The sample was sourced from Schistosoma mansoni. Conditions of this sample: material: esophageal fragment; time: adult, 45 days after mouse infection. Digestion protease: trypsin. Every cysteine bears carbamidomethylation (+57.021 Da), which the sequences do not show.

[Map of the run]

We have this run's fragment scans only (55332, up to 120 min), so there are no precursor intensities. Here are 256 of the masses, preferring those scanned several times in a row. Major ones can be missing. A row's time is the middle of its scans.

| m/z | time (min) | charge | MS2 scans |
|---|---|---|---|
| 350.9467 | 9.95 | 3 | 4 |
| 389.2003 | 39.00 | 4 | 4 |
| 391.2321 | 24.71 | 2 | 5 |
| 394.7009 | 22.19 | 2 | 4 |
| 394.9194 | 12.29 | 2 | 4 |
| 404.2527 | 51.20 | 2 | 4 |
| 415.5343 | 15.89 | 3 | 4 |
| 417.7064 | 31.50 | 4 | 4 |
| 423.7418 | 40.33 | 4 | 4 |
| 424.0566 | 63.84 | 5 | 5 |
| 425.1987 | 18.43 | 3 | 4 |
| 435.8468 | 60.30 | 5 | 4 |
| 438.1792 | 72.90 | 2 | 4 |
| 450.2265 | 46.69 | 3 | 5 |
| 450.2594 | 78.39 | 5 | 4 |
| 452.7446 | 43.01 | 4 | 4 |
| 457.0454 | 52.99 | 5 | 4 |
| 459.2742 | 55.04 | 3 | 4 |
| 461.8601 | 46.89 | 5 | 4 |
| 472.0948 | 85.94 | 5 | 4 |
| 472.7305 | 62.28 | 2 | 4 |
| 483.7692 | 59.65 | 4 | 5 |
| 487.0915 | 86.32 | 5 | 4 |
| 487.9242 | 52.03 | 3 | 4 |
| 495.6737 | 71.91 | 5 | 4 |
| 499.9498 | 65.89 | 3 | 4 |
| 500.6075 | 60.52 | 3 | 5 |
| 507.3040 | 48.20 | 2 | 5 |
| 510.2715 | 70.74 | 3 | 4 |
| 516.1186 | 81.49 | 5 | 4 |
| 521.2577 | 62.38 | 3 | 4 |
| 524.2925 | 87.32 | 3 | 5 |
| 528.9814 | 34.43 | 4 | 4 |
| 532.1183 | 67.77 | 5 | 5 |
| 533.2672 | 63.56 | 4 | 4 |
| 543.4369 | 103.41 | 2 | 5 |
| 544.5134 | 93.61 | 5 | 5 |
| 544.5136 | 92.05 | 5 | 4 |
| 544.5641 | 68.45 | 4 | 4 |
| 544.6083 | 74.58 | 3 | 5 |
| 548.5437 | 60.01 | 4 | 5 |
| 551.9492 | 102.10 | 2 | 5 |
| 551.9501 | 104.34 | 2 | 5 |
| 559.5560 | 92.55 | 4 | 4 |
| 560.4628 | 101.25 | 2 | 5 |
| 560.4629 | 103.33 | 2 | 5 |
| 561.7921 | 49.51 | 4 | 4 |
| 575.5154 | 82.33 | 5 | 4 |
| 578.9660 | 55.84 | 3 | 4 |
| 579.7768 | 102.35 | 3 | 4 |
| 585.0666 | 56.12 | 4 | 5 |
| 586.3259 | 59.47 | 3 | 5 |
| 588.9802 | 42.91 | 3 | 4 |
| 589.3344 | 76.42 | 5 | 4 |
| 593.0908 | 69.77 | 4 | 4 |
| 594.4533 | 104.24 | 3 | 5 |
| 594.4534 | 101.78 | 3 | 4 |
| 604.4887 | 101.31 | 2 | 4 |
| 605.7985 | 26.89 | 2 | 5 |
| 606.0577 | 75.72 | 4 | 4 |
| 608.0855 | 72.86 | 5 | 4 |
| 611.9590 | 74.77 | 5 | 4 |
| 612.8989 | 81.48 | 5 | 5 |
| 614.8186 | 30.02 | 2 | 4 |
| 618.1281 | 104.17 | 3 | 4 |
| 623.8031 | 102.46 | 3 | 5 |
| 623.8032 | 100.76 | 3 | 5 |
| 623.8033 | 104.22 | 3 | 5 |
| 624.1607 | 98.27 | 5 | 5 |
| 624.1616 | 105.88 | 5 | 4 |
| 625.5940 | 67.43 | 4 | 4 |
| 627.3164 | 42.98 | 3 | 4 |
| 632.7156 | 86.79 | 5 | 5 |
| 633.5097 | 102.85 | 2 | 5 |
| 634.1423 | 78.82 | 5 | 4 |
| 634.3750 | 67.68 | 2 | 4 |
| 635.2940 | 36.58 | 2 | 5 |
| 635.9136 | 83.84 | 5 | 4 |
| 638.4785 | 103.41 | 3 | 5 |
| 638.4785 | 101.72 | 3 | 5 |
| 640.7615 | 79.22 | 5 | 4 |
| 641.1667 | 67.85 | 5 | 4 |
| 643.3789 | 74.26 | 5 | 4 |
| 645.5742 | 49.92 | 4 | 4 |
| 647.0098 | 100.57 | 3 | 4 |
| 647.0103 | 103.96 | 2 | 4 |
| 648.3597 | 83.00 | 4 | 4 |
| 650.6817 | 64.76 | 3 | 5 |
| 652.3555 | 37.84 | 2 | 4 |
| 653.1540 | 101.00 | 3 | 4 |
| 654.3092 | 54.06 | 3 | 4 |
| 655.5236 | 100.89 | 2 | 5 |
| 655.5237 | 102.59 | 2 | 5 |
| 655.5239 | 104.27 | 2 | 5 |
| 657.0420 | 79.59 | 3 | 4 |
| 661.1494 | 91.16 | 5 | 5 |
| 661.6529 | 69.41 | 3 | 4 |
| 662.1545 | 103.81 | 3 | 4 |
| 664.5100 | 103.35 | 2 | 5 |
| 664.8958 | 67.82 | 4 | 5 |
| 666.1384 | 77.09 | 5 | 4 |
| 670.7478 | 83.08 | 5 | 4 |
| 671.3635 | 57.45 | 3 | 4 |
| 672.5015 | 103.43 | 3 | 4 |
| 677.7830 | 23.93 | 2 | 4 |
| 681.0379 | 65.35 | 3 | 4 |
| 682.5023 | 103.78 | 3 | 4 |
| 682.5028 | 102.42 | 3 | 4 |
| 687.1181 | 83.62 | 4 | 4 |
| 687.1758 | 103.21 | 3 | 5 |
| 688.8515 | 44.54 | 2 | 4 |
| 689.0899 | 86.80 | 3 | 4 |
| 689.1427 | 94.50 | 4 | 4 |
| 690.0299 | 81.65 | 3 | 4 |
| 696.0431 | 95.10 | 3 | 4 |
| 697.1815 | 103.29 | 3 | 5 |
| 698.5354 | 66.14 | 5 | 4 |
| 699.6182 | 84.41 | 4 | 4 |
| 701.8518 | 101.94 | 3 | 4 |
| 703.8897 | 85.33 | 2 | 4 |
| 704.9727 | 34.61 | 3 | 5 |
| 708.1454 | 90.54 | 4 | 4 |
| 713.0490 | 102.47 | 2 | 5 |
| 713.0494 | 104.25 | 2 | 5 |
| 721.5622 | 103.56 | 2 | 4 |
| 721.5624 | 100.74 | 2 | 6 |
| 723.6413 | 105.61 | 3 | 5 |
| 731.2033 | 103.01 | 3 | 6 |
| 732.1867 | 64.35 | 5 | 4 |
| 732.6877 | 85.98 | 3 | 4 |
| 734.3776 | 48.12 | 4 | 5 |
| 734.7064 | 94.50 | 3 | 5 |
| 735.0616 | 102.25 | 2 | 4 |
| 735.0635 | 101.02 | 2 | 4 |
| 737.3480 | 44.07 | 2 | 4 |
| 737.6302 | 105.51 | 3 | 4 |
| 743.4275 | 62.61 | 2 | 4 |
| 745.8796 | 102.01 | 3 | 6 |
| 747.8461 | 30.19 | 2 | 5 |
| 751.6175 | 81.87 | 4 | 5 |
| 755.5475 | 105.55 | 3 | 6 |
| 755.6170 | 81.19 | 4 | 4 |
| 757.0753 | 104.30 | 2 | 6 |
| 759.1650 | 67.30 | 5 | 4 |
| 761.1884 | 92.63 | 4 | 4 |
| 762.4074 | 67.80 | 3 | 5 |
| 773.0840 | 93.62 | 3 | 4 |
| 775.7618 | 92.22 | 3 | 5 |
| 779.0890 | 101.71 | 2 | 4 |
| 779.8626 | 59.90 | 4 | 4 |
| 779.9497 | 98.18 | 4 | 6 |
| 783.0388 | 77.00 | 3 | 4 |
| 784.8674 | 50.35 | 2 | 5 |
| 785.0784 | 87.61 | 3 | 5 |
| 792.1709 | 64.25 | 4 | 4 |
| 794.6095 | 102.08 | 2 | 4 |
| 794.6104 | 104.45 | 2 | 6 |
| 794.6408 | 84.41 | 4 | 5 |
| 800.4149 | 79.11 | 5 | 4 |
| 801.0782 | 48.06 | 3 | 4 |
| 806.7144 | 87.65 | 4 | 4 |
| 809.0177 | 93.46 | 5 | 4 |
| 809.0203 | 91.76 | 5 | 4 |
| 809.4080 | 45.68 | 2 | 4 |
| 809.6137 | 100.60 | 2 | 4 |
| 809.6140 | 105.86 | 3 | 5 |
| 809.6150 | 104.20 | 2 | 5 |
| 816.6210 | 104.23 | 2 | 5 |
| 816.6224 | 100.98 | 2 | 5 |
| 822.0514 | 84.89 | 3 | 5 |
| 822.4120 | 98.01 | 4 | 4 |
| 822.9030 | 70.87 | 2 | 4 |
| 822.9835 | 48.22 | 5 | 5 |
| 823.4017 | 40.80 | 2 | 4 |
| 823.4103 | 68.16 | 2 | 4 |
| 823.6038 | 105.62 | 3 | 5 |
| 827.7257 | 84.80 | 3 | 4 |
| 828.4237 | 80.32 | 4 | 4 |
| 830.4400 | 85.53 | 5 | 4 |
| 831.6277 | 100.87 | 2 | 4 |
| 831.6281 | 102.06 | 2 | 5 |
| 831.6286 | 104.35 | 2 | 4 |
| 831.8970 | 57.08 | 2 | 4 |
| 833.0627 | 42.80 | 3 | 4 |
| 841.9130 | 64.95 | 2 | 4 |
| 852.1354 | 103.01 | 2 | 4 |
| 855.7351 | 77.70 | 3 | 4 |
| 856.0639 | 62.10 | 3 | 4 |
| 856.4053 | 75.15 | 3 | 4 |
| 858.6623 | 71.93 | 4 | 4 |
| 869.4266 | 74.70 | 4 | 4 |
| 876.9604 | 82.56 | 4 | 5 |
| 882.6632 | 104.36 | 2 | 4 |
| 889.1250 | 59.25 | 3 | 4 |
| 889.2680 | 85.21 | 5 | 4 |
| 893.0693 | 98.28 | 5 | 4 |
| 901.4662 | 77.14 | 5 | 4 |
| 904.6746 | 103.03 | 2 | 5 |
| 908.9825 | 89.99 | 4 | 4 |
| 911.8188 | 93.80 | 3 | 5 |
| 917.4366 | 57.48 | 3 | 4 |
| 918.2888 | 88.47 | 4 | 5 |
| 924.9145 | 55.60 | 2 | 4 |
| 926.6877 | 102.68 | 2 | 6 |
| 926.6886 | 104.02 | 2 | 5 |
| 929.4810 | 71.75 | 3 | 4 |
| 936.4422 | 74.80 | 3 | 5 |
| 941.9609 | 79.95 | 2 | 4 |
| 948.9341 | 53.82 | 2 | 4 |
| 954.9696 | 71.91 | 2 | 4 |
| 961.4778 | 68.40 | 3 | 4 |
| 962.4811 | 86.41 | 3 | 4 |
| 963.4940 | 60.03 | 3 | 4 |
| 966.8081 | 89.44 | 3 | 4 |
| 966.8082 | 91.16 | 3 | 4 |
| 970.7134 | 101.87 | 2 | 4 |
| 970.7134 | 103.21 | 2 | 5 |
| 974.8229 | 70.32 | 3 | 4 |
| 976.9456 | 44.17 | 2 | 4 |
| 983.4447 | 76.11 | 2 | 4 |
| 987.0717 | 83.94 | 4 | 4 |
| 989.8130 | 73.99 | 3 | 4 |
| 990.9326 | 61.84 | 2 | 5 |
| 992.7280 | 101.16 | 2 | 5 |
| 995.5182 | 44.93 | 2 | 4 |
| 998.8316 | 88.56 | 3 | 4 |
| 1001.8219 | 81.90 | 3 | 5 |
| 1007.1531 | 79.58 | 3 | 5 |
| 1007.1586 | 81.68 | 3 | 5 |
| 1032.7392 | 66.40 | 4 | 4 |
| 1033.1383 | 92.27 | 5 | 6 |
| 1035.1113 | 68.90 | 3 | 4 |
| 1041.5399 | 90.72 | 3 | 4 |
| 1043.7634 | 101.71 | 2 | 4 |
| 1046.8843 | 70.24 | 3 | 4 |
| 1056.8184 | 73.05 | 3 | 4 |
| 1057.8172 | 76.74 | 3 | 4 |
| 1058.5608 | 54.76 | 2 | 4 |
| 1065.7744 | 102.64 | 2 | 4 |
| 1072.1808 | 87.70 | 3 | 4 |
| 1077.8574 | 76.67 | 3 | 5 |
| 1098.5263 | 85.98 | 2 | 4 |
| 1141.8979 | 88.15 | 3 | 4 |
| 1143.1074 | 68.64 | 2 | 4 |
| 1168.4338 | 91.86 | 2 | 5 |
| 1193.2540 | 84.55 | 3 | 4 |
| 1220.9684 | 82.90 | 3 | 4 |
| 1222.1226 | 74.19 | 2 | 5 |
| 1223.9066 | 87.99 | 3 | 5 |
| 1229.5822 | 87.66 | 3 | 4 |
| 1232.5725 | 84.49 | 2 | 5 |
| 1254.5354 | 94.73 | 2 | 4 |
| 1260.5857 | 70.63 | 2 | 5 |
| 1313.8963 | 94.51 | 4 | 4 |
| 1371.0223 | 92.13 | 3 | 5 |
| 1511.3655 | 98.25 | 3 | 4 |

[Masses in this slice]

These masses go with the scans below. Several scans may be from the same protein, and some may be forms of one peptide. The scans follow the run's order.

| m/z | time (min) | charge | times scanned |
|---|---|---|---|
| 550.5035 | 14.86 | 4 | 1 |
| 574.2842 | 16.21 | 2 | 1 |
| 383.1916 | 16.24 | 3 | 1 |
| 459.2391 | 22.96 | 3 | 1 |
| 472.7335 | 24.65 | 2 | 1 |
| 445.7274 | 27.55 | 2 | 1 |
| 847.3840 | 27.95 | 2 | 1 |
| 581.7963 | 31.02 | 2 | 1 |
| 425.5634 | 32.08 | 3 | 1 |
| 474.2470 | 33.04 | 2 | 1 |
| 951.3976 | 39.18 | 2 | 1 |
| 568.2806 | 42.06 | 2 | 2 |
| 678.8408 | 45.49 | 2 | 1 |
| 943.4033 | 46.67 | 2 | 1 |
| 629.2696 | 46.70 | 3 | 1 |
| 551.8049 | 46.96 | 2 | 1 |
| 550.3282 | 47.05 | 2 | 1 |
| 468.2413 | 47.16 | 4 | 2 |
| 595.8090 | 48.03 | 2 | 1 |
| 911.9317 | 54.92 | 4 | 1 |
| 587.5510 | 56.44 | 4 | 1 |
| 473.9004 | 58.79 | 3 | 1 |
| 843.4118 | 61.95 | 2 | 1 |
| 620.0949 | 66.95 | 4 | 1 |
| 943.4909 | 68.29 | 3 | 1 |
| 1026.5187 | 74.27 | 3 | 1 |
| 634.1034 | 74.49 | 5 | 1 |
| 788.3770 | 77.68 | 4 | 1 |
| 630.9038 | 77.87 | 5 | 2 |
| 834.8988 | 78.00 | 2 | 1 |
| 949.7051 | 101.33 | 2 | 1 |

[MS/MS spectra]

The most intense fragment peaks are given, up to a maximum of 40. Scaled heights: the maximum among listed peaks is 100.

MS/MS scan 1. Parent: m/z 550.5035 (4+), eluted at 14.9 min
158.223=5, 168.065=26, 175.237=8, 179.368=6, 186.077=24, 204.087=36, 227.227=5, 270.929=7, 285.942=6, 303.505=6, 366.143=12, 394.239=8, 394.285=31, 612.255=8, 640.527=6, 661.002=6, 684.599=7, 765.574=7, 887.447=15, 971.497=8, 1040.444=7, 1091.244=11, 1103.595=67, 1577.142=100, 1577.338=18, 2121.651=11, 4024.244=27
Peaks accounted for: none made
Proposed peptide: not identified

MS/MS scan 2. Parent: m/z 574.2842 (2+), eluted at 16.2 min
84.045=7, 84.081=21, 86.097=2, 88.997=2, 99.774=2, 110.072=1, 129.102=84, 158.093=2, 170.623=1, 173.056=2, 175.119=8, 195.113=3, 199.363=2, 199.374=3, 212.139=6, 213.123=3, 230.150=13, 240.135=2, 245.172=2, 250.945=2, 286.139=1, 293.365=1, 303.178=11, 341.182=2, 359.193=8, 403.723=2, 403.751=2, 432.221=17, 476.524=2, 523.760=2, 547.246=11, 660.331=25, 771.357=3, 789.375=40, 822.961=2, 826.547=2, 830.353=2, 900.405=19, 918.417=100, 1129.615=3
Peaks accounted for: 84.045 is imm E-H2O, 84.081 is imm K-NH3, 86.097 is imm L/I, 158.093 is y(1)-NH3, 175.119 is y(1), 212.139 is b(2)-H2O, 213.123 is b(2)-NH3, 230.150 is b(2), 303.178 is y(2), 341.182 is b(3)-H2O, 359.193 is b(3), 432.221 is y(3), 523.760 is y(8) 2+, 547.246 is y(4), 660.331 is y(5), 771.357 is y(6)-H2O, 789.375 is y(6), 900.405 is y(7)-H2O, 918.417 is y(7)
Proposed peptide: TKEELDEQR
Match probability: 99%
Runners-up: nothing close
Source protein: Phosphatidylinositol transfer protein (A0A3Q0KMP2)

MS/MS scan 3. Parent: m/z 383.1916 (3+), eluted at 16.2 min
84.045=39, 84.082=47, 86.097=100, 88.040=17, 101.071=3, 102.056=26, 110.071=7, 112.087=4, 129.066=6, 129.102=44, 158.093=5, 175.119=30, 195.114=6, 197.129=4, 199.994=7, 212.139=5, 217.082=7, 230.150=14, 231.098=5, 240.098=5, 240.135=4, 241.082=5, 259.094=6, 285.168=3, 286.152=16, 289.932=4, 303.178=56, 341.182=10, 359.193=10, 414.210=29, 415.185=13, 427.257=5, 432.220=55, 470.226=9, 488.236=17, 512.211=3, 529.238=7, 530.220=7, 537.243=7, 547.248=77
Same neutral mass as scan 2, at another charge and at about the same time. Shared peaks include scan 2's b(2), b(3), y(1), y(2), y(3) and y(4).
Peaks accounted for: 84.045 is imm E-H2O, 84.082 is imm K-NH3, 86.097 is imm L/I, 88.040 is imm D, 101.071 is imm Q, 102.056 is imm E, 112.087 is imm R-NH3, 158.093 is y(1)-NH3, 175.119 is y(1), 212.139 is b(2)-H2O, 230.150 is b(2), 231.098 is int EE-CO, 241.082 is int EE-H2O, 259.094 is int EE, 285.168 is y(2)-H2O, 286.152 is y(2)-NH3, 303.178 is y(2), 341.182 is b(3)-H2O, 359.193 is b(3), 414.210 is y(3)-H2O, 432.220 is y(3), 470.226 is b(4)-H2O, 488.236 is b(4), 529.238 is y(4)-H2O, 530.220 is y(4)-NH3, 547.248 is y(4)
Proposed peptide: TKEELDEQR
Match probability: 99%
Runners-up: nothing close
Source protein: Phosphatidylinositol transfer protein (A0A3Q0KMP2)

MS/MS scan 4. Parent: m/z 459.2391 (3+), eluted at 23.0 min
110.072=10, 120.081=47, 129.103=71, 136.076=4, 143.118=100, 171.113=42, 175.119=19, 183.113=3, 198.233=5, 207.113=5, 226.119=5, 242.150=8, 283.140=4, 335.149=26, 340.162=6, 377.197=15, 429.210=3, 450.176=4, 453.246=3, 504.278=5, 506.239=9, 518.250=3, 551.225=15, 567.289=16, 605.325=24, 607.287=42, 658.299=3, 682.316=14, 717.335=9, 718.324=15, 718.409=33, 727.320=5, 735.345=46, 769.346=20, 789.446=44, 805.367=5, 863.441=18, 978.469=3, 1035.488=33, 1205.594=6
Peaks accounted for: 143.118 is a(2), 171.113 is b(2), 175.119 is y(1), 242.150 is b(3), 377.197 is y(3), 429.210 is int GDKQ, 506.239 is y(4), 518.250 is y(9) 2+, 607.287 is y(5), 717.335 is y(6)-H2O, 718.324 is y(6)-NH3, 735.345 is y(6), 863.441 is y(7), 978.469 is y(8), 1035.488 is y(9), 1205.594 is y(11)
Proposed peptide: AVAVGDKQTEAMR
Match probability: 99%
Runners-up: nothing close
Source protein: Proteasome subunit alpha type-6 (A0A3Q0KVA6)
Probable second peptide in the scan: TTHIGCGVTDCR, 3+, precursor 459.54. Ions: 335.149 is y(2), 340.162 is b(3), 450.176 is y(3), 453.246 is b(4), 551.225 is y(4), 727.320 is b(7)

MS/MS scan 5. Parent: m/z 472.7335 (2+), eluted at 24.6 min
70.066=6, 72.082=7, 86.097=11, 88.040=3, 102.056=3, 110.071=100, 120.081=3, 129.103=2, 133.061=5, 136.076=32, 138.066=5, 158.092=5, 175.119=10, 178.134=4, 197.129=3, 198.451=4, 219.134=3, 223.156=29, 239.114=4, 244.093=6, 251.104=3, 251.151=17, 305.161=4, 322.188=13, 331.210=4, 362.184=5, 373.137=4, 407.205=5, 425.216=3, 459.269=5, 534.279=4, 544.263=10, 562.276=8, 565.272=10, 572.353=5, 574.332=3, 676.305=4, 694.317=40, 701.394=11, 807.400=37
Peaks accounted for: 86.097 is imm L/I, 102.056 is imm E, 110.071 is imm H, 120.081 is imm F, 158.092 is y(1)-NH3, 175.119 is y(1), 223.156 is a(2), 244.093 is int EN, 251.151 is b(2), 305.161 is y(2)-NH3, 322.188 is y(2), 362.184 is b(3)-H2O, 373.137 is int ENE, 565.272 is y(4), 676.305 is y(5)-H2O, 694.317 is y(5), 807.400 is y(6)
Proposed peptide: HLENEFR
Match probability: 99%
Runners-up: nothing close
Source protein: Proteasome subunit alpha type-6 (A0A3Q0KVA6)

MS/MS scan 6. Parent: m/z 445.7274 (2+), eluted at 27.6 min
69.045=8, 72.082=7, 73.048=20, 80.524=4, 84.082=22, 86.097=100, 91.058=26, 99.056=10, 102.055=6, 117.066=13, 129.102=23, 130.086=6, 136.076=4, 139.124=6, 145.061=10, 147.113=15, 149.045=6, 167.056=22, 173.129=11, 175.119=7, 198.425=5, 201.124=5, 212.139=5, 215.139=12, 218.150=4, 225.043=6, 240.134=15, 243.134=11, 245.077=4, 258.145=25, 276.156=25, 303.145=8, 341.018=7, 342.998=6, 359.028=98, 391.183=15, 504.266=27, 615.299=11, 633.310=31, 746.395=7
Peaks accounted for: 84.082 is imm K-NH3, 86.097 is imm L/I, 102.055 is imm E, 117.066 is a(2), 129.102 is y(1)-H2O, 130.086 is y(1)-NH3, 145.061 is b(2), 147.113 is y(1), 173.129 is int SL-CO, 201.124 is int SL, 215.139 is int LE-CO, 240.134 is b(3)-H2O, 243.134 is int LE, 245.077 is int DE, 258.145 is b(3), 276.156 is y(2), 391.183 is y(3), 504.266 is y(4), 615.299 is b(6), 633.310 is y(5), 746.395 is y(6)
Proposed peptide: GSLEIDEK
Match probability: 99%
Runners-up: nothing close
Source protein: Phosphatidylinositol transfer protein (A0A3Q0KMP2)

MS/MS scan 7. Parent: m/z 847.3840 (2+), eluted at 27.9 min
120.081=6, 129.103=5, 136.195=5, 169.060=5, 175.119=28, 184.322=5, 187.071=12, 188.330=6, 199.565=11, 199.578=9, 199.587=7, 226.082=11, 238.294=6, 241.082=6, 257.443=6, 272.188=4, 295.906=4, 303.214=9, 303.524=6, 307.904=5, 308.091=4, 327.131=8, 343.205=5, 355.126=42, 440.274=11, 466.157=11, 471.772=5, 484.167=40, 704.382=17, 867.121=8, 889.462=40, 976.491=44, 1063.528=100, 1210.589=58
Peaks accounted for: 120.081 is imm F, 169.060 is b(2), 175.119 is y(1), 187.071 is int GE, 226.082 is b(3), 303.214 is y(2), 327.131 is a(4), 355.126 is b(4), 440.274 is y(3), 466.157 is b(5)-H2O, 484.167 is b(5), 704.382 is y(5), 889.462 is y(7), 976.491 is y(8), 1063.528 is y(9), 1210.589 is y(10)
Proposed peptide: AN[Ammonia-loss]GEEFSSGQYTHKR
Match probability: 75%
Runners-up: something unlisted (prob. 25%)
Source protein: Phosphatidylinositol transfer protein (A0A3Q0KMP2), if the peptide is right

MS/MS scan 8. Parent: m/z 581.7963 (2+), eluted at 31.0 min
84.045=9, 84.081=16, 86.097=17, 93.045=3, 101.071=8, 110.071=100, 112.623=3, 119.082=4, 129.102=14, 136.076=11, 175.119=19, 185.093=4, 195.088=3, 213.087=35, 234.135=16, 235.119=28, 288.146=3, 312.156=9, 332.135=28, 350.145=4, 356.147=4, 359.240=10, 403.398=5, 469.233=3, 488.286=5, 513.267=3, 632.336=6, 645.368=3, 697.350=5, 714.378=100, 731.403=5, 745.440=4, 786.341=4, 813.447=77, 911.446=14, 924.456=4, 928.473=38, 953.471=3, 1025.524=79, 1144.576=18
Peaks accounted for: 84.045 is imm E-H2O, 86.097 is imm L/I, 110.071 is imm H, 175.119 is y(1), 185.093 is int PD-CO, 213.087 is int PD, 235.119 is b(2), 312.156 is int PDV, 332.135 is b(3)-H2O, 350.145 is b(3), 356.147 is int PEE, 359.240 is y(3), 469.233 is int PEEL, 488.286 is y(4), 513.267 is y(9) 2+, 697.350 is y(6)-NH3, 714.378 is y(6), 786.341 is b(7)-H2O, 813.447 is y(7), 911.446 is y(8)-NH3, 928.473 is y(8), 1025.524 is y(9)
Proposed peptide: HPDVPEELAR
Match probability: 99%
Runners-up: nothing close
Source protein: NDK domain-containing protein (G4V6P7)

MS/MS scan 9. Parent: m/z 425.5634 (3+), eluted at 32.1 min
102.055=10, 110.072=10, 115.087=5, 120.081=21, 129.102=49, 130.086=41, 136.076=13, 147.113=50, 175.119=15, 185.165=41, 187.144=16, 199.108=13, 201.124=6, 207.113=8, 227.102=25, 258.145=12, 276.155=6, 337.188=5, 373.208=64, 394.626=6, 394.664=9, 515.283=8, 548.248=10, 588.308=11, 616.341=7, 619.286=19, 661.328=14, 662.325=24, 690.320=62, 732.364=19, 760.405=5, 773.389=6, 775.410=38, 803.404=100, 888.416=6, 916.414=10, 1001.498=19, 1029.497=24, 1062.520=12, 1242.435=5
Peaks accounted for: 102.055 is imm E, 120.081 is imm F, 129.102 is y(1)-H2O, 130.086 is y(1)-NH3, 147.113 is y(1), 185.165 is a(2), 258.145 is y(5) 2+, 276.155 is y(2), 373.208 is y(3), 515.283 is y(5), 548.248 is int DRFE, 588.308 is y(10) 2+, 760.405 is b(6), 773.389 is y(7)-H2O, 1062.520 is y(9)
Proposed peptide: VLDRFEAAPEK
Match probability: 99%
Runners-up: nothing close
Source protein: NDK domain-containing protein (G4V6P7)

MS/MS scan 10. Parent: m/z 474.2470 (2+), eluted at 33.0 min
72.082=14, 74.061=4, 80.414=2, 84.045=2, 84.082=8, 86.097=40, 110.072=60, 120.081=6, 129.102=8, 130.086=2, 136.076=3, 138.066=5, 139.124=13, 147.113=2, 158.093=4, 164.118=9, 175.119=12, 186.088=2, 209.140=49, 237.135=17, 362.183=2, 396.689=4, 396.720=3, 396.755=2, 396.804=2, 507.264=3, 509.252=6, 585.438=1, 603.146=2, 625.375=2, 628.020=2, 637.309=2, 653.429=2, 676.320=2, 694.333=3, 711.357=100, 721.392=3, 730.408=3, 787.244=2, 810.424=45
Peaks accounted for: 72.082 is imm V, 84.045 is imm Q-NH3, 110.072 is imm H, 120.081 is imm F, 158.093 is y(1)-NH3, 175.119 is y(1), 186.088 is int GQ, 209.140 is a(2), 237.135 is b(2), 362.183 is y(3)-NH3, 509.252 is y(4)-NH3, 637.309 is y(5)-NH3, 694.333 is y(6)-NH3, 711.357 is y(6), 810.424 is y(7)
Proposed peptide: HVGQFGFR
Match probability: 90%
Runners-up: nothing close
Source protein: NDK domain-containing protein (G4V6P7)

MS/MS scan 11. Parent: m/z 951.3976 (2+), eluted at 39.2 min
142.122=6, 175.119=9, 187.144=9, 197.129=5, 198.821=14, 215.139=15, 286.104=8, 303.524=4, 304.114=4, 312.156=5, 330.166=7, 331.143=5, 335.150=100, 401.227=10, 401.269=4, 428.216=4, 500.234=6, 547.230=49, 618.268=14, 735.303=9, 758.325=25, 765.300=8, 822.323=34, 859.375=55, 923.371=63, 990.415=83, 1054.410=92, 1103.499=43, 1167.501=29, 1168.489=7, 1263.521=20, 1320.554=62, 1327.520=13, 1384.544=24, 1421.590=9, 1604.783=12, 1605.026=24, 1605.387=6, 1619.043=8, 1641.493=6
Peaks accounted for: 175.119 is y(1), 187.144 is a(2), 197.129 is b(2)-H2O, 215.139 is b(2), 286.104 is int TDS-H2O, 304.114 is int TDS, 312.156 is b(3)-H2O, 330.166 is b(3), 331.143 is int GCI, 335.150 is y(2), 500.234 is b(5)-H2O, 547.230 is y(4), 618.268 is y(5), 735.303 is b(7), 758.325 is y(7)-CH4SO, 765.300 is y(6), 822.323 is y(7), 859.375 is y(8)-CH4SO, 923.371 is y(8), 990.415 is y(9)-CH4SO, 1054.410 is y(9), 1103.499 is y(10)-CH4SO, 1167.501 is y(10), 1263.521 is y(11)-CH4SO, 1320.554 is y(12)-CH4SO, 1327.520 is y(11), 1384.544 is y(12), 1421.590 is y(13)-CH4SO
Proposed peptide: LTDSTGCIMTGM[Oxidation]APDCR
Match probability: 99%
Runners-up: nothing close
Source protein: Proteasome subunit alpha type-6 (A0A3Q0KVA6)

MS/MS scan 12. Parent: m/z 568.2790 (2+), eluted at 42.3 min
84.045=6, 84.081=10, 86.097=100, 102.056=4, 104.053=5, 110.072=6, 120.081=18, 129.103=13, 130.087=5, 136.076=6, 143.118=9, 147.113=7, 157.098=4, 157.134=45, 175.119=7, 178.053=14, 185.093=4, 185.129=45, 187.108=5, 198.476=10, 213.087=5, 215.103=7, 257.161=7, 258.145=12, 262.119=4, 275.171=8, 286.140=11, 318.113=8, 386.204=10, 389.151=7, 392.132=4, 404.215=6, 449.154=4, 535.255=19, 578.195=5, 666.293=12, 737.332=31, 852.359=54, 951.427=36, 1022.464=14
Peaks accounted for: 84.045 is imm E-H2O, 84.081 is imm K-NH3, 86.097 is imm L/I, 102.056 is imm E, 104.053 is imm M, 129.103 is y(1)-H2O, 130.087 is y(1)-NH3, 147.113 is y(1), 157.134 is a(2), 185.129 is b(2), 187.108 is int VD-CO, 215.103 is int VD, 257.161 is y(2)-H2O, 258.145 is y(2)-NH3, 275.171 is y(2), 286.140 is int AVD, 318.113 is int DAM, 386.204 is y(3)-H2O, 389.151 is int MEQ, 392.132 is int MME, 404.215 is y(3), 449.154 is int DAMM, 535.255 is y(4), 666.293 is y(5), 737.332 is y(6), 852.359 is y(7), 951.427 is y(8), 1022.464 is y(9)
Proposed peptide: LAVDAMMEQK
Match probability: 99%
Runners-up: nothing close
Source protein: NDK domain-containing protein (G4V6P7)

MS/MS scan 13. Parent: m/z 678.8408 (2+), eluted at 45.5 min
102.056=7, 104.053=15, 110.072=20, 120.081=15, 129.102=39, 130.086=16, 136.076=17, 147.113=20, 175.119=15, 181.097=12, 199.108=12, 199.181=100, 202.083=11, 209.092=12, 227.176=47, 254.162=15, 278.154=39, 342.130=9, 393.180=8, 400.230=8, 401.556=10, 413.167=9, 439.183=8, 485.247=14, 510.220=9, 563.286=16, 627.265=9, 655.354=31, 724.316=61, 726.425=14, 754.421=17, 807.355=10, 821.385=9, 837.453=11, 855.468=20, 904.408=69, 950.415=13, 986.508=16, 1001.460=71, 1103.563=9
Peaks accounted for: 102.056 is imm E, 104.053 is imm M, 129.102 is y(1)-H2O, 130.086 is y(1)-NH3, 147.113 is y(1), 199.181 is a(2), 227.176 is b(2), 278.154 is y(2), 342.130 is int PED, 393.180 is y(3), 413.167 is int PEDA, 439.183 is int PPED, 510.220 is int PPEDA, 563.286 is y(5), 627.265 is int PEDAVD, 807.355 is y(7), 904.408 is y(8), 1001.460 is y(9)
Proposed peptide: LIEPPEDAVDMK
Match probability: 99%
Runners-up: nothing close
Source protein: NDK domain-containing protein (G4V6P7)

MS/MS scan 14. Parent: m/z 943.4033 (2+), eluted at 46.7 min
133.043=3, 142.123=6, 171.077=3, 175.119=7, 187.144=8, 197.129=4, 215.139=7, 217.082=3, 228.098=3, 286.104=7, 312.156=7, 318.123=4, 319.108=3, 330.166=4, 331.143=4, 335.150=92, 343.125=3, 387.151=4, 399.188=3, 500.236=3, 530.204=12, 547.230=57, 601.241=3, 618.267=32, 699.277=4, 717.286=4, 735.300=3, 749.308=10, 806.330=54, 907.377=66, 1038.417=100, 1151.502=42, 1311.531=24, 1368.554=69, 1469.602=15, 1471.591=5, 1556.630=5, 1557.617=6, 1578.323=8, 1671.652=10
Compared with scan 11, this peptide measures about 15.99 Da lighter. Recurring here: that scan's b(2), b(3), b(7), y(1), y(2), y(4) and y(5). Moved by the same mass: that scan's y(6) to 749.308, y(7) to 806.330, y(8) to 907.377, y(9) to 1038.417, y(10) to 1151.502.
Peaks accounted for: 133.043 is imm C(cam), 175.119 is y(1), 187.144 is a(2), 197.129 is b(2)-H2O, 215.139 is b(2), 217.082 is int TD, 312.156 is b(3)-H2O, 318.123 is y(2)-NH3, 319.108 is int TGC, 330.166 is b(3), 331.143 is int GCI, 335.150 is y(2), 399.188 is b(4)-H2O, 500.236 is b(5)-H2O, 530.204 is y(4)-NH3, 547.230 is y(4), 601.241 is y(5)-NH3, 618.267 is y(5), 717.286 is b(7)-H2O, 735.300 is b(7), 749.308 is y(6), 806.330 is y(7), 907.377 is y(8), 1038.417 is y(9), 1151.502 is y(10), 1311.531 is y(11), 1368.554 is y(12), 1469.602 is y(13), 1556.630 is y(14), 1671.652 is y(15)
Proposed peptide: LTDSTGCIMTGMAPDCR
Match probability: 99%
Runners-up: nothing close
Source protein: Proteasome subunit alpha type-6 (A0A3Q0KVA6)

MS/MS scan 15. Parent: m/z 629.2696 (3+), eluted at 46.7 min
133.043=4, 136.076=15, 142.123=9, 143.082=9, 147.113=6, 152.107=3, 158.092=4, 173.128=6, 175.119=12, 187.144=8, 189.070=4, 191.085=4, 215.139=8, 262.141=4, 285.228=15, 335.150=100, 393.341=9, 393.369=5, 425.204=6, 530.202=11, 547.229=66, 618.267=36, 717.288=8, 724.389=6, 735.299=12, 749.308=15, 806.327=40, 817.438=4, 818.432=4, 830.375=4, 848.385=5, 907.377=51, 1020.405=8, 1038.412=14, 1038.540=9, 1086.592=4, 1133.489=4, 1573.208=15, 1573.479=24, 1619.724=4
Same neutral mass as scan 14, in a different charge state and at about the same time. The peaks in common include scan 14's y(1), y(2), y(4), y(5), y(6), y(7), y(8) and y(9).
Peaks accounted for: 133.043 is imm C(cam), 158.092 is y(1)-NH3, 175.119 is y(1), 187.144 is a(2), 189.070 is int GM, 215.139 is b(2), 335.150 is y(2), 530.202 is y(4)-NH3, 547.229 is y(4), 618.267 is y(5), 717.288 is b(7)-H2O, 735.299 is b(7), 749.308 is y(6), 806.327 is y(7), 830.375 is b(8)-H2O, 848.385 is b(8), 907.377 is y(8), 1020.405 is y(9)-H2O, 1038.412 is y(9), 1133.489 is y(10)-H2O
Proposed peptide: LTDSTGCIMTGMAPDCR
Match probability: 99%
Runners-up: nothing close
Source protein: Proteasome subunit alpha type-6 (A0A3Q0KVA6)

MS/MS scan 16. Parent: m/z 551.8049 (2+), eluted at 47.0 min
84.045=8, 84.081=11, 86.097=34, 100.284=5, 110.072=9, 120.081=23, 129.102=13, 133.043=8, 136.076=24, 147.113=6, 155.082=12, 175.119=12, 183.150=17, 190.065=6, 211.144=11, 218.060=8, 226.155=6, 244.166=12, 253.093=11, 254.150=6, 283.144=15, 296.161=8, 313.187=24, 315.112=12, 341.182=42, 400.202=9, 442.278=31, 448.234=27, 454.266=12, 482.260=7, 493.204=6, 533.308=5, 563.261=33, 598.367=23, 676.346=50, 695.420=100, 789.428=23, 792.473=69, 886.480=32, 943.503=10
Peaks accounted for: 120.081 is imm F, 136.076 is imm Y, 175.119 is y(1), 254.150 is int PGV, 283.144 is a(2), 442.278 is y(4), 598.367 is y(6), 695.420 is y(7), 792.473 is y(8)
Proposed peptide: FYPPGVPAVR
Match probability: 99%
Runners-up: nothing close
Source protein: NDK domain-containing protein (G4V6P7)
Probable second peptide in the scan: CGPLIDLCR, 2+, precursor 552.27. Ions: 218.060 is b(2), 315.112 is b(3), 448.234 is y(3), 563.261 is y(4), 676.346 is y(5), 789.428 is y(6), 886.480 is y(7), 943.503 is y(8)

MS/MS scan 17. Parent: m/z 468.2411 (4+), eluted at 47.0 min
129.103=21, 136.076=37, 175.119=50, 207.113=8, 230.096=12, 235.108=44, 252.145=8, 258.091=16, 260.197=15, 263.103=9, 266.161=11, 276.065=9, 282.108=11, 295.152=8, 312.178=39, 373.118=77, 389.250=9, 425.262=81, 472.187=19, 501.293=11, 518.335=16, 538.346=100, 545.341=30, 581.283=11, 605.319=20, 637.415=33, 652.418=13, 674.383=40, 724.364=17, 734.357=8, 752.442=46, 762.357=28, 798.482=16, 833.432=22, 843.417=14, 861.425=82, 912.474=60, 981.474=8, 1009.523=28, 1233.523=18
Peaks accounted for: 136.076 is imm Y, 175.119 is y(1), 230.096 is int PC-CO, 258.091 is int PC, 266.161 is b(2), 276.065 is int CD, 295.152 is y(2)-NH3, 312.178 is y(2), 373.118 is int PCD, 425.262 is y(3), 472.187 is int VPCD, 538.346 is y(4), 637.415 is y(5), 734.357 is a(6), 752.442 is y(6), 762.357 is b(6), 833.432 is a(7), 843.417 is b(7)-H2O, 861.425 is b(7), 912.474 is y(7), 1009.523 is y(8)
Proposed peptide: HKFGYEVPCDVLLHR
Match probability: 99%
Runners-up: nothing close
Source protein: Proteasome subunit alpha type-6 (A0A3Q0KVA6)

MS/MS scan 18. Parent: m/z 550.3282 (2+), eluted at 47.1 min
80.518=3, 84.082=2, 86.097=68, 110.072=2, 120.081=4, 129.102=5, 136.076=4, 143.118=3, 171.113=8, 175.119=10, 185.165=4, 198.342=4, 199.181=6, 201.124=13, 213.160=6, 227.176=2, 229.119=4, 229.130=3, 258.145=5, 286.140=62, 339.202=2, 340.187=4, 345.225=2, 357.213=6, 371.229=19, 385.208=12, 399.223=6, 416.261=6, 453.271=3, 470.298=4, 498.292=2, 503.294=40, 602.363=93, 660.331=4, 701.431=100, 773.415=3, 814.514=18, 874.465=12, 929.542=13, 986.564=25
Peaks accounted for: 86.097 is imm L/I, 143.118 is a(2), 171.113 is b(2), 175.119 is y(1), 185.165 is int IV-CO, 201.124 is int DI-CO, 213.160 is int IV, 229.119 is int DI, 229.130 is y(2)-NH3, 258.145 is a(3), 286.140 is b(3), 345.225 is y(3), 357.213 is int VVSA, 371.229 is a(4), 385.208 is int GDIV, 399.223 is b(4), 416.261 is y(4), 470.298 is a(5), 498.292 is b(5), 503.294 is y(5), 602.363 is y(6), 701.431 is y(7), 814.514 is y(8), 929.542 is y(9), 986.564 is y(10)
Proposed peptide: LGDIVVSAVAR
Match probability: 99%
Runners-up: nothing close
Source protein: NDK domain-containing protein (G4V6P7)

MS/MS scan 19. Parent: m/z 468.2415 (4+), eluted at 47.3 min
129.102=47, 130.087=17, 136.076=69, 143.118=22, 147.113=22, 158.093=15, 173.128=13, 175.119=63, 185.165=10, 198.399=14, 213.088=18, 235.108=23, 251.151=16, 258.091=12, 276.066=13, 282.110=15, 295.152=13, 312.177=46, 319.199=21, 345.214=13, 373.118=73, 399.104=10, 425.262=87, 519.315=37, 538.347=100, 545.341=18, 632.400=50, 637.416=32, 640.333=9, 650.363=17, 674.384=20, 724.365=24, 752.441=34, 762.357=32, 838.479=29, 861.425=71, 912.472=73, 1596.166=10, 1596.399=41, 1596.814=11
Same precursor as scan 17 and at about the same time. The peaks in common include that scan's b(7), y(1), y(2), y(3), y(4), y(5), y(6) and y(7).
Peaks accounted for: 136.076 is imm Y, 158.093 is y(1)-NH3, 175.119 is y(1), 251.151 is int LH, 258.091 is int PC, 276.066 is int CD, 295.152 is y(2)-NH3, 312.177 is y(2), 373.118 is int PCD, 425.262 is y(3), 538.347 is y(4), 637.416 is y(5), 752.441 is y(6), 762.357 is b(6), 861.425 is b(7), 912.472 is y(7)
Proposed peptide: HKFGYEVPCDVLLHR
Match probability: 98%
Runners-up: nothing close
Source protein: Proteasome subunit alpha type-6 (A0A3Q0KVA6)

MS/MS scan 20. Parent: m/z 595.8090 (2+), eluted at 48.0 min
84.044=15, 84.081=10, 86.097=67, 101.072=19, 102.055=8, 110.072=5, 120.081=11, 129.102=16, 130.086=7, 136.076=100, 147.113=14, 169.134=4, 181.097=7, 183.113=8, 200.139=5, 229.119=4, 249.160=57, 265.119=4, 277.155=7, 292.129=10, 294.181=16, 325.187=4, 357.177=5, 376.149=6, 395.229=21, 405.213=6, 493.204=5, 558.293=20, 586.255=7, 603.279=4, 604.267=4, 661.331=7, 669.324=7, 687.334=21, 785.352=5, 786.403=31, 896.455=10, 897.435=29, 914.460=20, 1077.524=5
Peaks accounted for: 84.044 is imm E-H2O, 84.081 is imm K-NH3, 86.097 is imm L/I, 101.072 is imm Q, 102.055 is imm E, 120.081 is imm F, 129.102 is y(1)-H2O, 130.086 is y(1)-NH3, 136.076 is imm Y, 147.113 is y(1), 229.119 is int VE, 249.160 is a(2), 265.119 is int YT, 277.155 is b(2), 292.129 is int YQ, 294.181 is y(2), 357.177 is int QVE, 395.229 is y(3), 405.213 is b(3), 558.293 is y(4), 669.324 is y(5)-H2O, 687.334 is y(5), 786.403 is y(6), 896.455 is y(7)-H2O, 897.435 is b(7), 914.460 is y(7), 1077.524 is y(8)
Proposed peptide: LYQVEYTFK
Match probability: 99%
Runners-up: nothing close
Source protein: Proteasome subunit alpha type-6 (A0A3Q0KVA6)

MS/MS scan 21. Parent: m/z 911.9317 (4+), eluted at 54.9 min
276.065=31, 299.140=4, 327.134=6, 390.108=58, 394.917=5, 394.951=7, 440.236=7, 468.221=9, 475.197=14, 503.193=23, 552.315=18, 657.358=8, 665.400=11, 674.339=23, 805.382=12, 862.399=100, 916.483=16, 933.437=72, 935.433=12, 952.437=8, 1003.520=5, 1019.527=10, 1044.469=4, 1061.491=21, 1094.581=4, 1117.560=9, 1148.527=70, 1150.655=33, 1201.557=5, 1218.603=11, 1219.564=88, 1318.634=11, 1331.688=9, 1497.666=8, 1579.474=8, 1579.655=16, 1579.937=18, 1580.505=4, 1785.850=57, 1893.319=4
Peaks accounted for: none made
Proposed peptide: unidentified

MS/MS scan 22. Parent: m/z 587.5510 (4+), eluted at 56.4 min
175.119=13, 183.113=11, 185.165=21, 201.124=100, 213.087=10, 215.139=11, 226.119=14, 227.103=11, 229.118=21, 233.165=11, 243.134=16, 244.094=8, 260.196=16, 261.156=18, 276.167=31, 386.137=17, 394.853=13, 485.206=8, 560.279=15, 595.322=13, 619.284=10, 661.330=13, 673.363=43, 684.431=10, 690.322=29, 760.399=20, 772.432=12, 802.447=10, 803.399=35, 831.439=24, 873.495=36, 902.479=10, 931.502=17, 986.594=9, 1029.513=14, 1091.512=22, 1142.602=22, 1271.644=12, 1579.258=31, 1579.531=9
Peaks accounted for: 185.165 is a(2), 260.196 is y(2), 760.399 is b(6), 802.447 is y(6), 831.439 is b(7), 902.479 is b(8), 931.502 is y(7), 1091.512 is y(8)
Proposed peptide: VLDRFEAAPEKCEWDQILK
Match probability: 90%
Runners-up: nothing close
Source protein: NDK domain-containing protein (G4V6P7)

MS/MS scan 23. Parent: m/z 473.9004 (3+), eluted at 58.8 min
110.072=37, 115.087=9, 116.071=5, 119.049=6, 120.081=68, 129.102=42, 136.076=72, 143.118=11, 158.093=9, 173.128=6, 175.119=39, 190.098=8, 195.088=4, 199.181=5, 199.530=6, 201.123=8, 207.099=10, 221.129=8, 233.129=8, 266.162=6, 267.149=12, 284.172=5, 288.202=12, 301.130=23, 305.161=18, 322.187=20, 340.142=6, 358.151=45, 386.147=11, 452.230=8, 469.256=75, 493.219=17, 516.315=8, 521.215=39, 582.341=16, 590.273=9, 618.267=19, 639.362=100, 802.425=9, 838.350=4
Peaks accounted for: 110.072 is imm H, 120.081 is imm F, 136.076 is imm Y, 158.093 is y(1)-NH3, 175.119 is y(1), 195.088 is int HG, 301.130 is b(2), 305.161 is y(2)-NH3, 322.187 is y(2), 340.142 is b(3)-H2O, 358.151 is b(3), 452.230 is y(3)-NH3, 469.256 is y(3), 493.219 is a(4), 521.215 is b(4), 582.341 is y(4), 590.273 is a(5), 618.267 is b(5), 639.362 is y(5), 802.425 is y(6), 838.350 is b(7)
Proposed peptide: YHGYPYGLFFR
Match probability: 99%
Runners-up: nothing close
Source protein: Dolichyl-diphosphooligosaccharide-proteinglycos yl transferase-related (G4VH66)

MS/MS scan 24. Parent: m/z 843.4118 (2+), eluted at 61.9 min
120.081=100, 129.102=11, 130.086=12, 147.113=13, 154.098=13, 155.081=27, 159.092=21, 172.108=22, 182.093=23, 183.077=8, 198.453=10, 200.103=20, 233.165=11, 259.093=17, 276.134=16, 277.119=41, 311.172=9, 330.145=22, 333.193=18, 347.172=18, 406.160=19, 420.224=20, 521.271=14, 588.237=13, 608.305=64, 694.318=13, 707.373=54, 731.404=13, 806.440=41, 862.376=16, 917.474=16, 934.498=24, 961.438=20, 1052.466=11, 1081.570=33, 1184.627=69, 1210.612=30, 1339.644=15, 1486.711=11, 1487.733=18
Peaks accounted for: 120.081 is imm F, 129.102 is y(1)-H2O, 130.086 is y(1)-NH3, 147.113 is y(1), 159.092 is imm W, 172.108 is a(2), 182.093 is b(2)-H2O, 183.077 is b(2)-NH3, 200.103 is b(2), 259.093 is int EE, 276.134 is int FQ, 277.119 is int FE, 330.145 is b(3)-NH3, 333.193 is y(2), 347.172 is b(3), 406.160 is int FEE, 420.224 is y(3), 521.271 is y(4), 608.305 is y(5), 707.373 is y(6), 806.440 is y(7), 862.376 is b(7)-H2O, 917.474 is y(8)-NH3, 934.498 is y(8), 961.438 is b(8)-H2O, 1081.570 is y(9), 1210.612 is y(10), 1339.644 is y(11), 1486.711 is y(12)
Proposed peptide: QAFEEFQVVSTSWK
Match probability: 99%
Runners-up: nothing close
Source protein: Dolichyl-diphosphooligosaccharide-proteinglycos yl transferase-related (G4VH66)

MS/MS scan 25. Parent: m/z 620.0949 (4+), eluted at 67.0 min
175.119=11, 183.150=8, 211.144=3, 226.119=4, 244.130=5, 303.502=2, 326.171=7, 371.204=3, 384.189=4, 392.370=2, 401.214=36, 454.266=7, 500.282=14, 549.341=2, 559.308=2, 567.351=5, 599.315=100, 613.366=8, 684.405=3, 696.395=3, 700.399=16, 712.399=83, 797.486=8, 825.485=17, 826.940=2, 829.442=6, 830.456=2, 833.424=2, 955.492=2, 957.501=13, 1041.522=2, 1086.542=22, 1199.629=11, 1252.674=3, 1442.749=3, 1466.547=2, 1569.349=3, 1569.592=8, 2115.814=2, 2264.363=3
Peaks accounted for: 175.119 is y(1), 183.150 is int IP-CO, 211.144 is int IP, 244.130 is int DK, 326.171 is int PLD, 371.204 is b(3), 384.189 is y(3)-NH3, 401.214 is y(3), 454.266 is int PLDK, 500.282 is y(4), 567.351 is int PLDKL, 599.315 is b(5), 613.366 is y(5), 684.405 is a(6), 696.395 is int PLDKLE, 700.399 is y(6), 712.399 is b(6), 797.486 is a(7), 825.485 is b(7), 826.940 is y(14) 2+, 829.442 is y(7), 957.501 is y(8), 1086.542 is y(9), 1199.629 is y(10), 1442.749 is y(12)
Proposed peptide: RVDLDIIPLDKLEQESLVPER
Match probability: 99%
Runners-up: nothing close
Source protein: NDK domain-containing protein (G4V6P7)

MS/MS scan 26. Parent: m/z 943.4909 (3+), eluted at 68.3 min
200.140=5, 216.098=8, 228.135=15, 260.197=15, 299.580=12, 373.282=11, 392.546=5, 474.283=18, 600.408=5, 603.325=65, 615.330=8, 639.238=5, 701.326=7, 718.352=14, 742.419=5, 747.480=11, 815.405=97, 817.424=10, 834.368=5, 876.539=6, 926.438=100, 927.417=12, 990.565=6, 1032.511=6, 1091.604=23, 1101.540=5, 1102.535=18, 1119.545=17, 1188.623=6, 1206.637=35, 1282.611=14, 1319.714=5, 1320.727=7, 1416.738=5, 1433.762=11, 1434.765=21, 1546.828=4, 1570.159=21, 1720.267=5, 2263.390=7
Peaks accounted for: 260.197 is y(2), 373.282 is y(3), 600.408 is y(5), 615.330 is b(5), 747.480 is y(6), 817.424 is b(7), 990.565 is y(8), 1032.511 is b(9), 1091.604 is y(9), 1101.540 is b(10)-H2O, 1119.545 is b(10), 1188.623 is y(10)-H2O, 1206.637 is y(10), 1282.611 is b(11), 1319.714 is y(11), 1320.727 is y(11) isotope, 1416.738 is y(12)-NH3, 1433.762 is y(12)
Proposed peptide: KMNQLTTSQSYINLDTDQFNLLLK
Match probability: 99%
Runners-up: nothing close
Source protein: Dolichyl-diphosphooligosaccharide-proteinglycos yl transferase-related (G4VH66)

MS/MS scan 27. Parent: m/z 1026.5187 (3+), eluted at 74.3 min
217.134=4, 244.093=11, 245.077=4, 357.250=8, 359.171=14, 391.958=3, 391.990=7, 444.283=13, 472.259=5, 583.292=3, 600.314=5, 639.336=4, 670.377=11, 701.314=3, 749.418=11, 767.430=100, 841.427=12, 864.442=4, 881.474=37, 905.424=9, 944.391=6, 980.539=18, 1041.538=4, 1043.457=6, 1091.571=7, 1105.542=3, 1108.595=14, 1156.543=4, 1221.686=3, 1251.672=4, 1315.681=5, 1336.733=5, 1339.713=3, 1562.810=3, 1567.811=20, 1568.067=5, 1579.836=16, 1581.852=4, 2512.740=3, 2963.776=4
Peaks accounted for: 244.093 is b(2), 357.250 is y(3), 359.171 is int PFN, 444.283 is y(4), 472.259 is int PFNL, 600.314 is int PFNLQ, 670.377 is y(6), 749.418 is y(7)-H2O, 767.430 is y(7), 864.442 is y(8)-NH3, 881.474 is y(8), 944.391 is b(10), 980.539 is y(9), 1043.457 is b(11), 1091.571 is y(10)-NH3, 1108.595 is y(10), 1156.543 is b(12), 1221.686 is y(11), 1562.810 is y(14)-NH3, 1579.836 is y(14)
Proposed peptide: NETGGGEGIEVLVNEPFNLQVNPPESPLK
Match probability: 90%
Runners-up: nothing close
Source protein: Phosphatidylinositol transfer protein (A0A3Q0KMP2)

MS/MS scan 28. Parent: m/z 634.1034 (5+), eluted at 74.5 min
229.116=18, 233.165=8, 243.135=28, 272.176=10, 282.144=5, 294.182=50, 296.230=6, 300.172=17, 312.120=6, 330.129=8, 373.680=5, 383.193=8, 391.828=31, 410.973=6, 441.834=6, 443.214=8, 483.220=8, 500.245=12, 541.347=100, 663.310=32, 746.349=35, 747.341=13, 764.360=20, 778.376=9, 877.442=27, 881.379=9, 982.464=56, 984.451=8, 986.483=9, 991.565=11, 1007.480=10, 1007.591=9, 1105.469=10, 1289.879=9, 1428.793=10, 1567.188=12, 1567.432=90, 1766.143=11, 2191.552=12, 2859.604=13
Peaks accounted for: 294.182 is y(2), 312.120 is int EEA-H2O, 330.129 is int EEA, 373.680 is b(6)-H2O 2+, 443.214 is int LEEA, 483.220 is b(4)-NH3, 500.245 is b(4), 663.310 is b(5), 746.349 is b(6)-H2O, 747.341 is b(6)-NH3, 764.360 is b(6), 877.442 is b(7), 881.379 is y(7), 1007.480 is b(26) 3+, 1105.469 is y(9)
Proposed peptide: KQENYTLEEAVELAIGCLSHTHSM[Oxidation]DFK
Match probability: 90%
Runners-up: nothing close
Source protein: Proteasome subunit alpha type-6 (A0A3Q0KVA6)

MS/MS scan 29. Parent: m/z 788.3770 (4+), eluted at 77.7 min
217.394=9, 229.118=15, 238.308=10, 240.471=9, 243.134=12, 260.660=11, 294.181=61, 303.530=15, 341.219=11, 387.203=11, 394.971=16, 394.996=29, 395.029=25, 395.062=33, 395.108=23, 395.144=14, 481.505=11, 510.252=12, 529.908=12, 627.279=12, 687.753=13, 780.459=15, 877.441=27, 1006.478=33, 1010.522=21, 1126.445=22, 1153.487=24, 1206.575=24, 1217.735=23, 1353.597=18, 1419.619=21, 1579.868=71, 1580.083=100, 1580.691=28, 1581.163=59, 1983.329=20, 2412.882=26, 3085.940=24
Peaks accounted for: 294.181 is y(2), 627.279 is y(5), 877.441 is b(7), 1006.478 is b(8), 1206.575 is b(10), 1419.619 is y(12)
Proposed peptide: KQENYTLEEAVELAIGCLSHTHSMDFK
Match probability: 60%
Runners-up: something unlisted (prob. 40%)
Source protein: Proteasome subunit alpha type-6 (A0A3Q0KVA6), if the peptide is right

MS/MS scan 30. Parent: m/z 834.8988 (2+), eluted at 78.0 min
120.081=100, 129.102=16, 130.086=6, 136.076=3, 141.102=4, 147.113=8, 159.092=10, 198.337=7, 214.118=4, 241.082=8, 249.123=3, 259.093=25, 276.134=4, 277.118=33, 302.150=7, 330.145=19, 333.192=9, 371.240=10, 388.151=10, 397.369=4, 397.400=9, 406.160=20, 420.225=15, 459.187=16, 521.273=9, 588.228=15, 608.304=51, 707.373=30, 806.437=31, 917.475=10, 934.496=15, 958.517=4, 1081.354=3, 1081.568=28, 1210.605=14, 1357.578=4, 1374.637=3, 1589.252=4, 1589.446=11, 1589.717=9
Compared with scan 24, the neutral mass is about 17.03 Da lighter. The peaks in common include that scan's y(3), y(4), y(5), y(6), y(7), y(8), y(9) and y(10). Moved by the same mass: that scan's b(3) to 330.145.
Peaks accounted for: 120.081 is imm F, 129.102 is y(1)-H2O, 130.086 is y(1)-NH3, 147.113 is y(1), 159.092 is imm W, 241.082 is int EE-H2O, 249.123 is int FE-CO, 259.093 is int EE, 276.134 is int FQ, 277.118 is int FE, 302.150 is a(3), 330.145 is b(3), 333.192 is y(2), 388.151 is int FEE-H2O, 406.160 is int FEE, 420.225 is y(3), 459.187 is b(4), 521.273 is y(4), 588.228 is b(5), 608.304 is y(5), 707.373 is y(6), 806.437 is y(7), 917.475 is y(8)-NH3, 934.496 is y(8), 1081.568 is y(9), 1210.605 is y(10)
Proposed peptide: [Gln->pyro-Glu]-QAFEEFQVVSTSWK
Match probability: 99%
Runners-up: nothing close
Source protein: Dolichyl-diphosphooligosaccharide-proteinglycos yl transferase-related (G4VH66)

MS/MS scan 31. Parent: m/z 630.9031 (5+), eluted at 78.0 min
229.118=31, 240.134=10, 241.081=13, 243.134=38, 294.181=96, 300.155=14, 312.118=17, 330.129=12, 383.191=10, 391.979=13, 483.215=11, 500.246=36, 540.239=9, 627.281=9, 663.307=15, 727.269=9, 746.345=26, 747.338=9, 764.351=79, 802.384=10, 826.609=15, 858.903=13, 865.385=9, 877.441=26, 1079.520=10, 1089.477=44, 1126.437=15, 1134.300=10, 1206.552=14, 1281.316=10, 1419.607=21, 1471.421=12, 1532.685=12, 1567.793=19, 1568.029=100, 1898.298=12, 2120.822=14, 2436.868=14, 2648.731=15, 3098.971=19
Against scan 28, this peptide measures about 16.00 Da lighter. Shared peaks include scan 28's b(4), b(5), b(6), b(7) and y(2). Moved by the same mass: that scan's y(7) to 865.385, y(9) to 1089.477.
Peaks accounted for: 229.118 is int VE, 240.134 is b(2)-NH3, 243.134 is int LE, 294.181 is y(2), 300.155 is int EAV, 312.118 is int EEA-H2O, 330.129 is int EEA, 483.215 is b(4)-NH3, 500.246 is b(4), 540.239 is y(4), 627.281 is y(5), 663.307 is b(5), 746.345 is b(6)-H2O, 747.338 is b(6)-NH3, 764.351 is b(6), 802.384 is y(14) 2+, 858.903 is y(15) 2+, 865.385 is y(7), 877.441 is b(7), 1089.477 is y(9), 1206.552 is b(10), 1419.607 is y(12), 1532.685 is y(13)
Proposed peptide: KQENYTLEEAVELAIGCLSHTHSMDFK
Match probability: 99%
Runners-up: nothing close
Source protein: Proteasome subunit alpha type-6 (A0A3Q0KVA6)

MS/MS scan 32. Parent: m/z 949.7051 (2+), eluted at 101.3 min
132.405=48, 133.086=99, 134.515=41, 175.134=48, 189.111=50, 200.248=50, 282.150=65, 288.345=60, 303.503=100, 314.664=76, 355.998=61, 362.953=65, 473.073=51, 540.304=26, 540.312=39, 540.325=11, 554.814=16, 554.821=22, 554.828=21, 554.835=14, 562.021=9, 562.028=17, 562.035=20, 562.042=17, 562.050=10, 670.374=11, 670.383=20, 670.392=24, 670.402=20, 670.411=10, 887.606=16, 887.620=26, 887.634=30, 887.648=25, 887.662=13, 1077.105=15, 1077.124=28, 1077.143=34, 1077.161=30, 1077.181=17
Peaks accounted for: none made
Proposed peptide: unknown

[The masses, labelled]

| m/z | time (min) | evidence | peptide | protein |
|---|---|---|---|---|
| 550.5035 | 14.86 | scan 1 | no label | - |
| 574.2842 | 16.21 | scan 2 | TKEELDEQR | Phosphatidylinositol transfer protein (A0A3Q0KMP2) |
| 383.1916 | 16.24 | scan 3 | TKEELDEQR | Phosphatidylinositol transfer protein (A0A3Q0KMP2) |
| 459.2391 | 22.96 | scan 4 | AVAVGDKQTEAMR | Proteasome subunit alpha type-6 (A0A3Q0KVA6) |
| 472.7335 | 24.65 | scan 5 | HLENEFR | Proteasome subunit alpha type-6 (A0A3Q0KVA6) |
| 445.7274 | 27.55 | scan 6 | GSLEIDEK | Phosphatidylinositol transfer protein (A0A3Q0KMP2) |
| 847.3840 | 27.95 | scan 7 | AN[Ammonia-loss]GEEFSSGQYTHKR (uncertain) | Phosphatidylinositol transfer protein (A0A3Q0KMP2), if the peptide is right |
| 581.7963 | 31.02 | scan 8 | HPDVPEELAR | NDK domain-containing protein (G4V6P7) |
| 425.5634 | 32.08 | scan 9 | VLDRFEAAPEK | NDK domain-containing protein (G4V6P7) |
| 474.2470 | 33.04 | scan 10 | HVGQFGFR | NDK domain-containing protein (G4V6P7) |
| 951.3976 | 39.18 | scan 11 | LTDSTGCIMTGM[Oxidation]APDCR | Proteasome subunit alpha type-6 (A0A3Q0KVA6) |
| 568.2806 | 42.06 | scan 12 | LAVDAMMEQK | NDK domain-containing protein (G4V6P7) |
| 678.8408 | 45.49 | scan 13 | LIEPPEDAVDMK | NDK domain-containing protein (G4V6P7) |
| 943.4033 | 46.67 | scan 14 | LTDSTGCIMTGMAPDCR | Proteasome subunit alpha type-6 (A0A3Q0KVA6) |
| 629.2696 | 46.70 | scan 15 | LTDSTGCIMTGMAPDCR | Proteasome subunit alpha type-6 (A0A3Q0KVA6) |
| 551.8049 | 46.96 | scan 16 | FYPPGVPAVR | NDK domain-containing protein (G4V6P7) |
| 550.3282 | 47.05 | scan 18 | LGDIVVSAVAR | NDK domain-containing protein (G4V6P7) |
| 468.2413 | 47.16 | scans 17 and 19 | HKFGYEVPCDVLLHR | Proteasome subunit alpha type-6 (A0A3Q0KVA6) |
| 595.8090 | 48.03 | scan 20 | LYQVEYTFK | Proteasome subunit alpha type-6 (A0A3Q0KVA6) |
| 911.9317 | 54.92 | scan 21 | no label | - |
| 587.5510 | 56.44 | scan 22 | VLDRFEAAPEKCEWDQILK | NDK domain-containing protein (G4V6P7) |
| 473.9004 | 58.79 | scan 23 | YHGYPYGLFFR | Dolichyl-diphosphooligosaccharide-proteinglycos yl transferase-related (G4VH66) |
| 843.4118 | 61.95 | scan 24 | QAFEEFQVVSTSWK | Dolichyl-diphosphooligosaccharide-proteinglycos yl transferase-related (G4VH66) |
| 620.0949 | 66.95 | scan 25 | RVDLDIIPLDKLEQESLVPER | NDK domain-containing protein (G4V6P7) |
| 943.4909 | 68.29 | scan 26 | KMNQLTTSQSYINLDTDQFNLLLK | Dolichyl-diphosphooligosaccharide-proteinglycos yl transferase-related (G4VH66) |
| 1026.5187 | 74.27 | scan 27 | NETGGGEGIEVLVNEPFNLQVNPPESPLK | Phosphatidylinositol transfer protein (A0A3Q0KMP2) |
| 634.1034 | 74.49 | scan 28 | KQENYTLEEAVELAIGCLSHTHSM[Oxidation]DFK | Proteasome subunit alpha type-6 (A0A3Q0KVA6) |
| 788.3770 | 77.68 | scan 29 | KQENYTLEEAVELAIGCLSHTHSMDFK (uncertain) | Proteasome subunit alpha type-6 (A0A3Q0KVA6), if the peptide is right |
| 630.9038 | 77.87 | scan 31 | KQENYTLEEAVELAIGCLSHTHSMDFK | Proteasome subunit alpha type-6 (A0A3Q0KVA6) |
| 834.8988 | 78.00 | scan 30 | [Gln->pyro-Glu]-QAFEEFQVVSTSWK | Dolichyl-diphosphooligosaccharide-proteinglycos yl transferase-related (G4VH66) |
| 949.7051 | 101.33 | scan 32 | no label | - |

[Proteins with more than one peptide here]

- Scans 2, 3, 6 and 27: 3 peptides of Phosphatidylinositol transfer protein (A0A3Q0KMP2). These scans cover residues 31-59, 92-99 and 261-269 of its 281 residues. Scan 7 may belong here too.
- Scans 4, 5, 11, 14, 15, 17, 19, 20, 28 and 31: 6 peptides of Proteasome subunit alpha type-6 (A0A3Q0KVA6). These scans cover residues 23-31, 73-89, 104-118 and 167-213 of its 248 residues. Scan 29 may belong here too.
- Scans 8, 9, 10, 12, 13, 16, 18, 22 and 25: 9 peptides of NDK domain-containing protein (G4V6P7). These scans cover residues 139-159, 223-230, 271-280, 361-371, 403-414, 437-455 and 494-513 of its 606 residues.
- Scans 23, 24, 26 and 30: 3 peptides of Dolichyl-diphosphooligosaccharide-proteinglycos yl transferase-related (G4VH66). These scans cover residues 42-65, 91-104 and 324-334 of its 334 residues.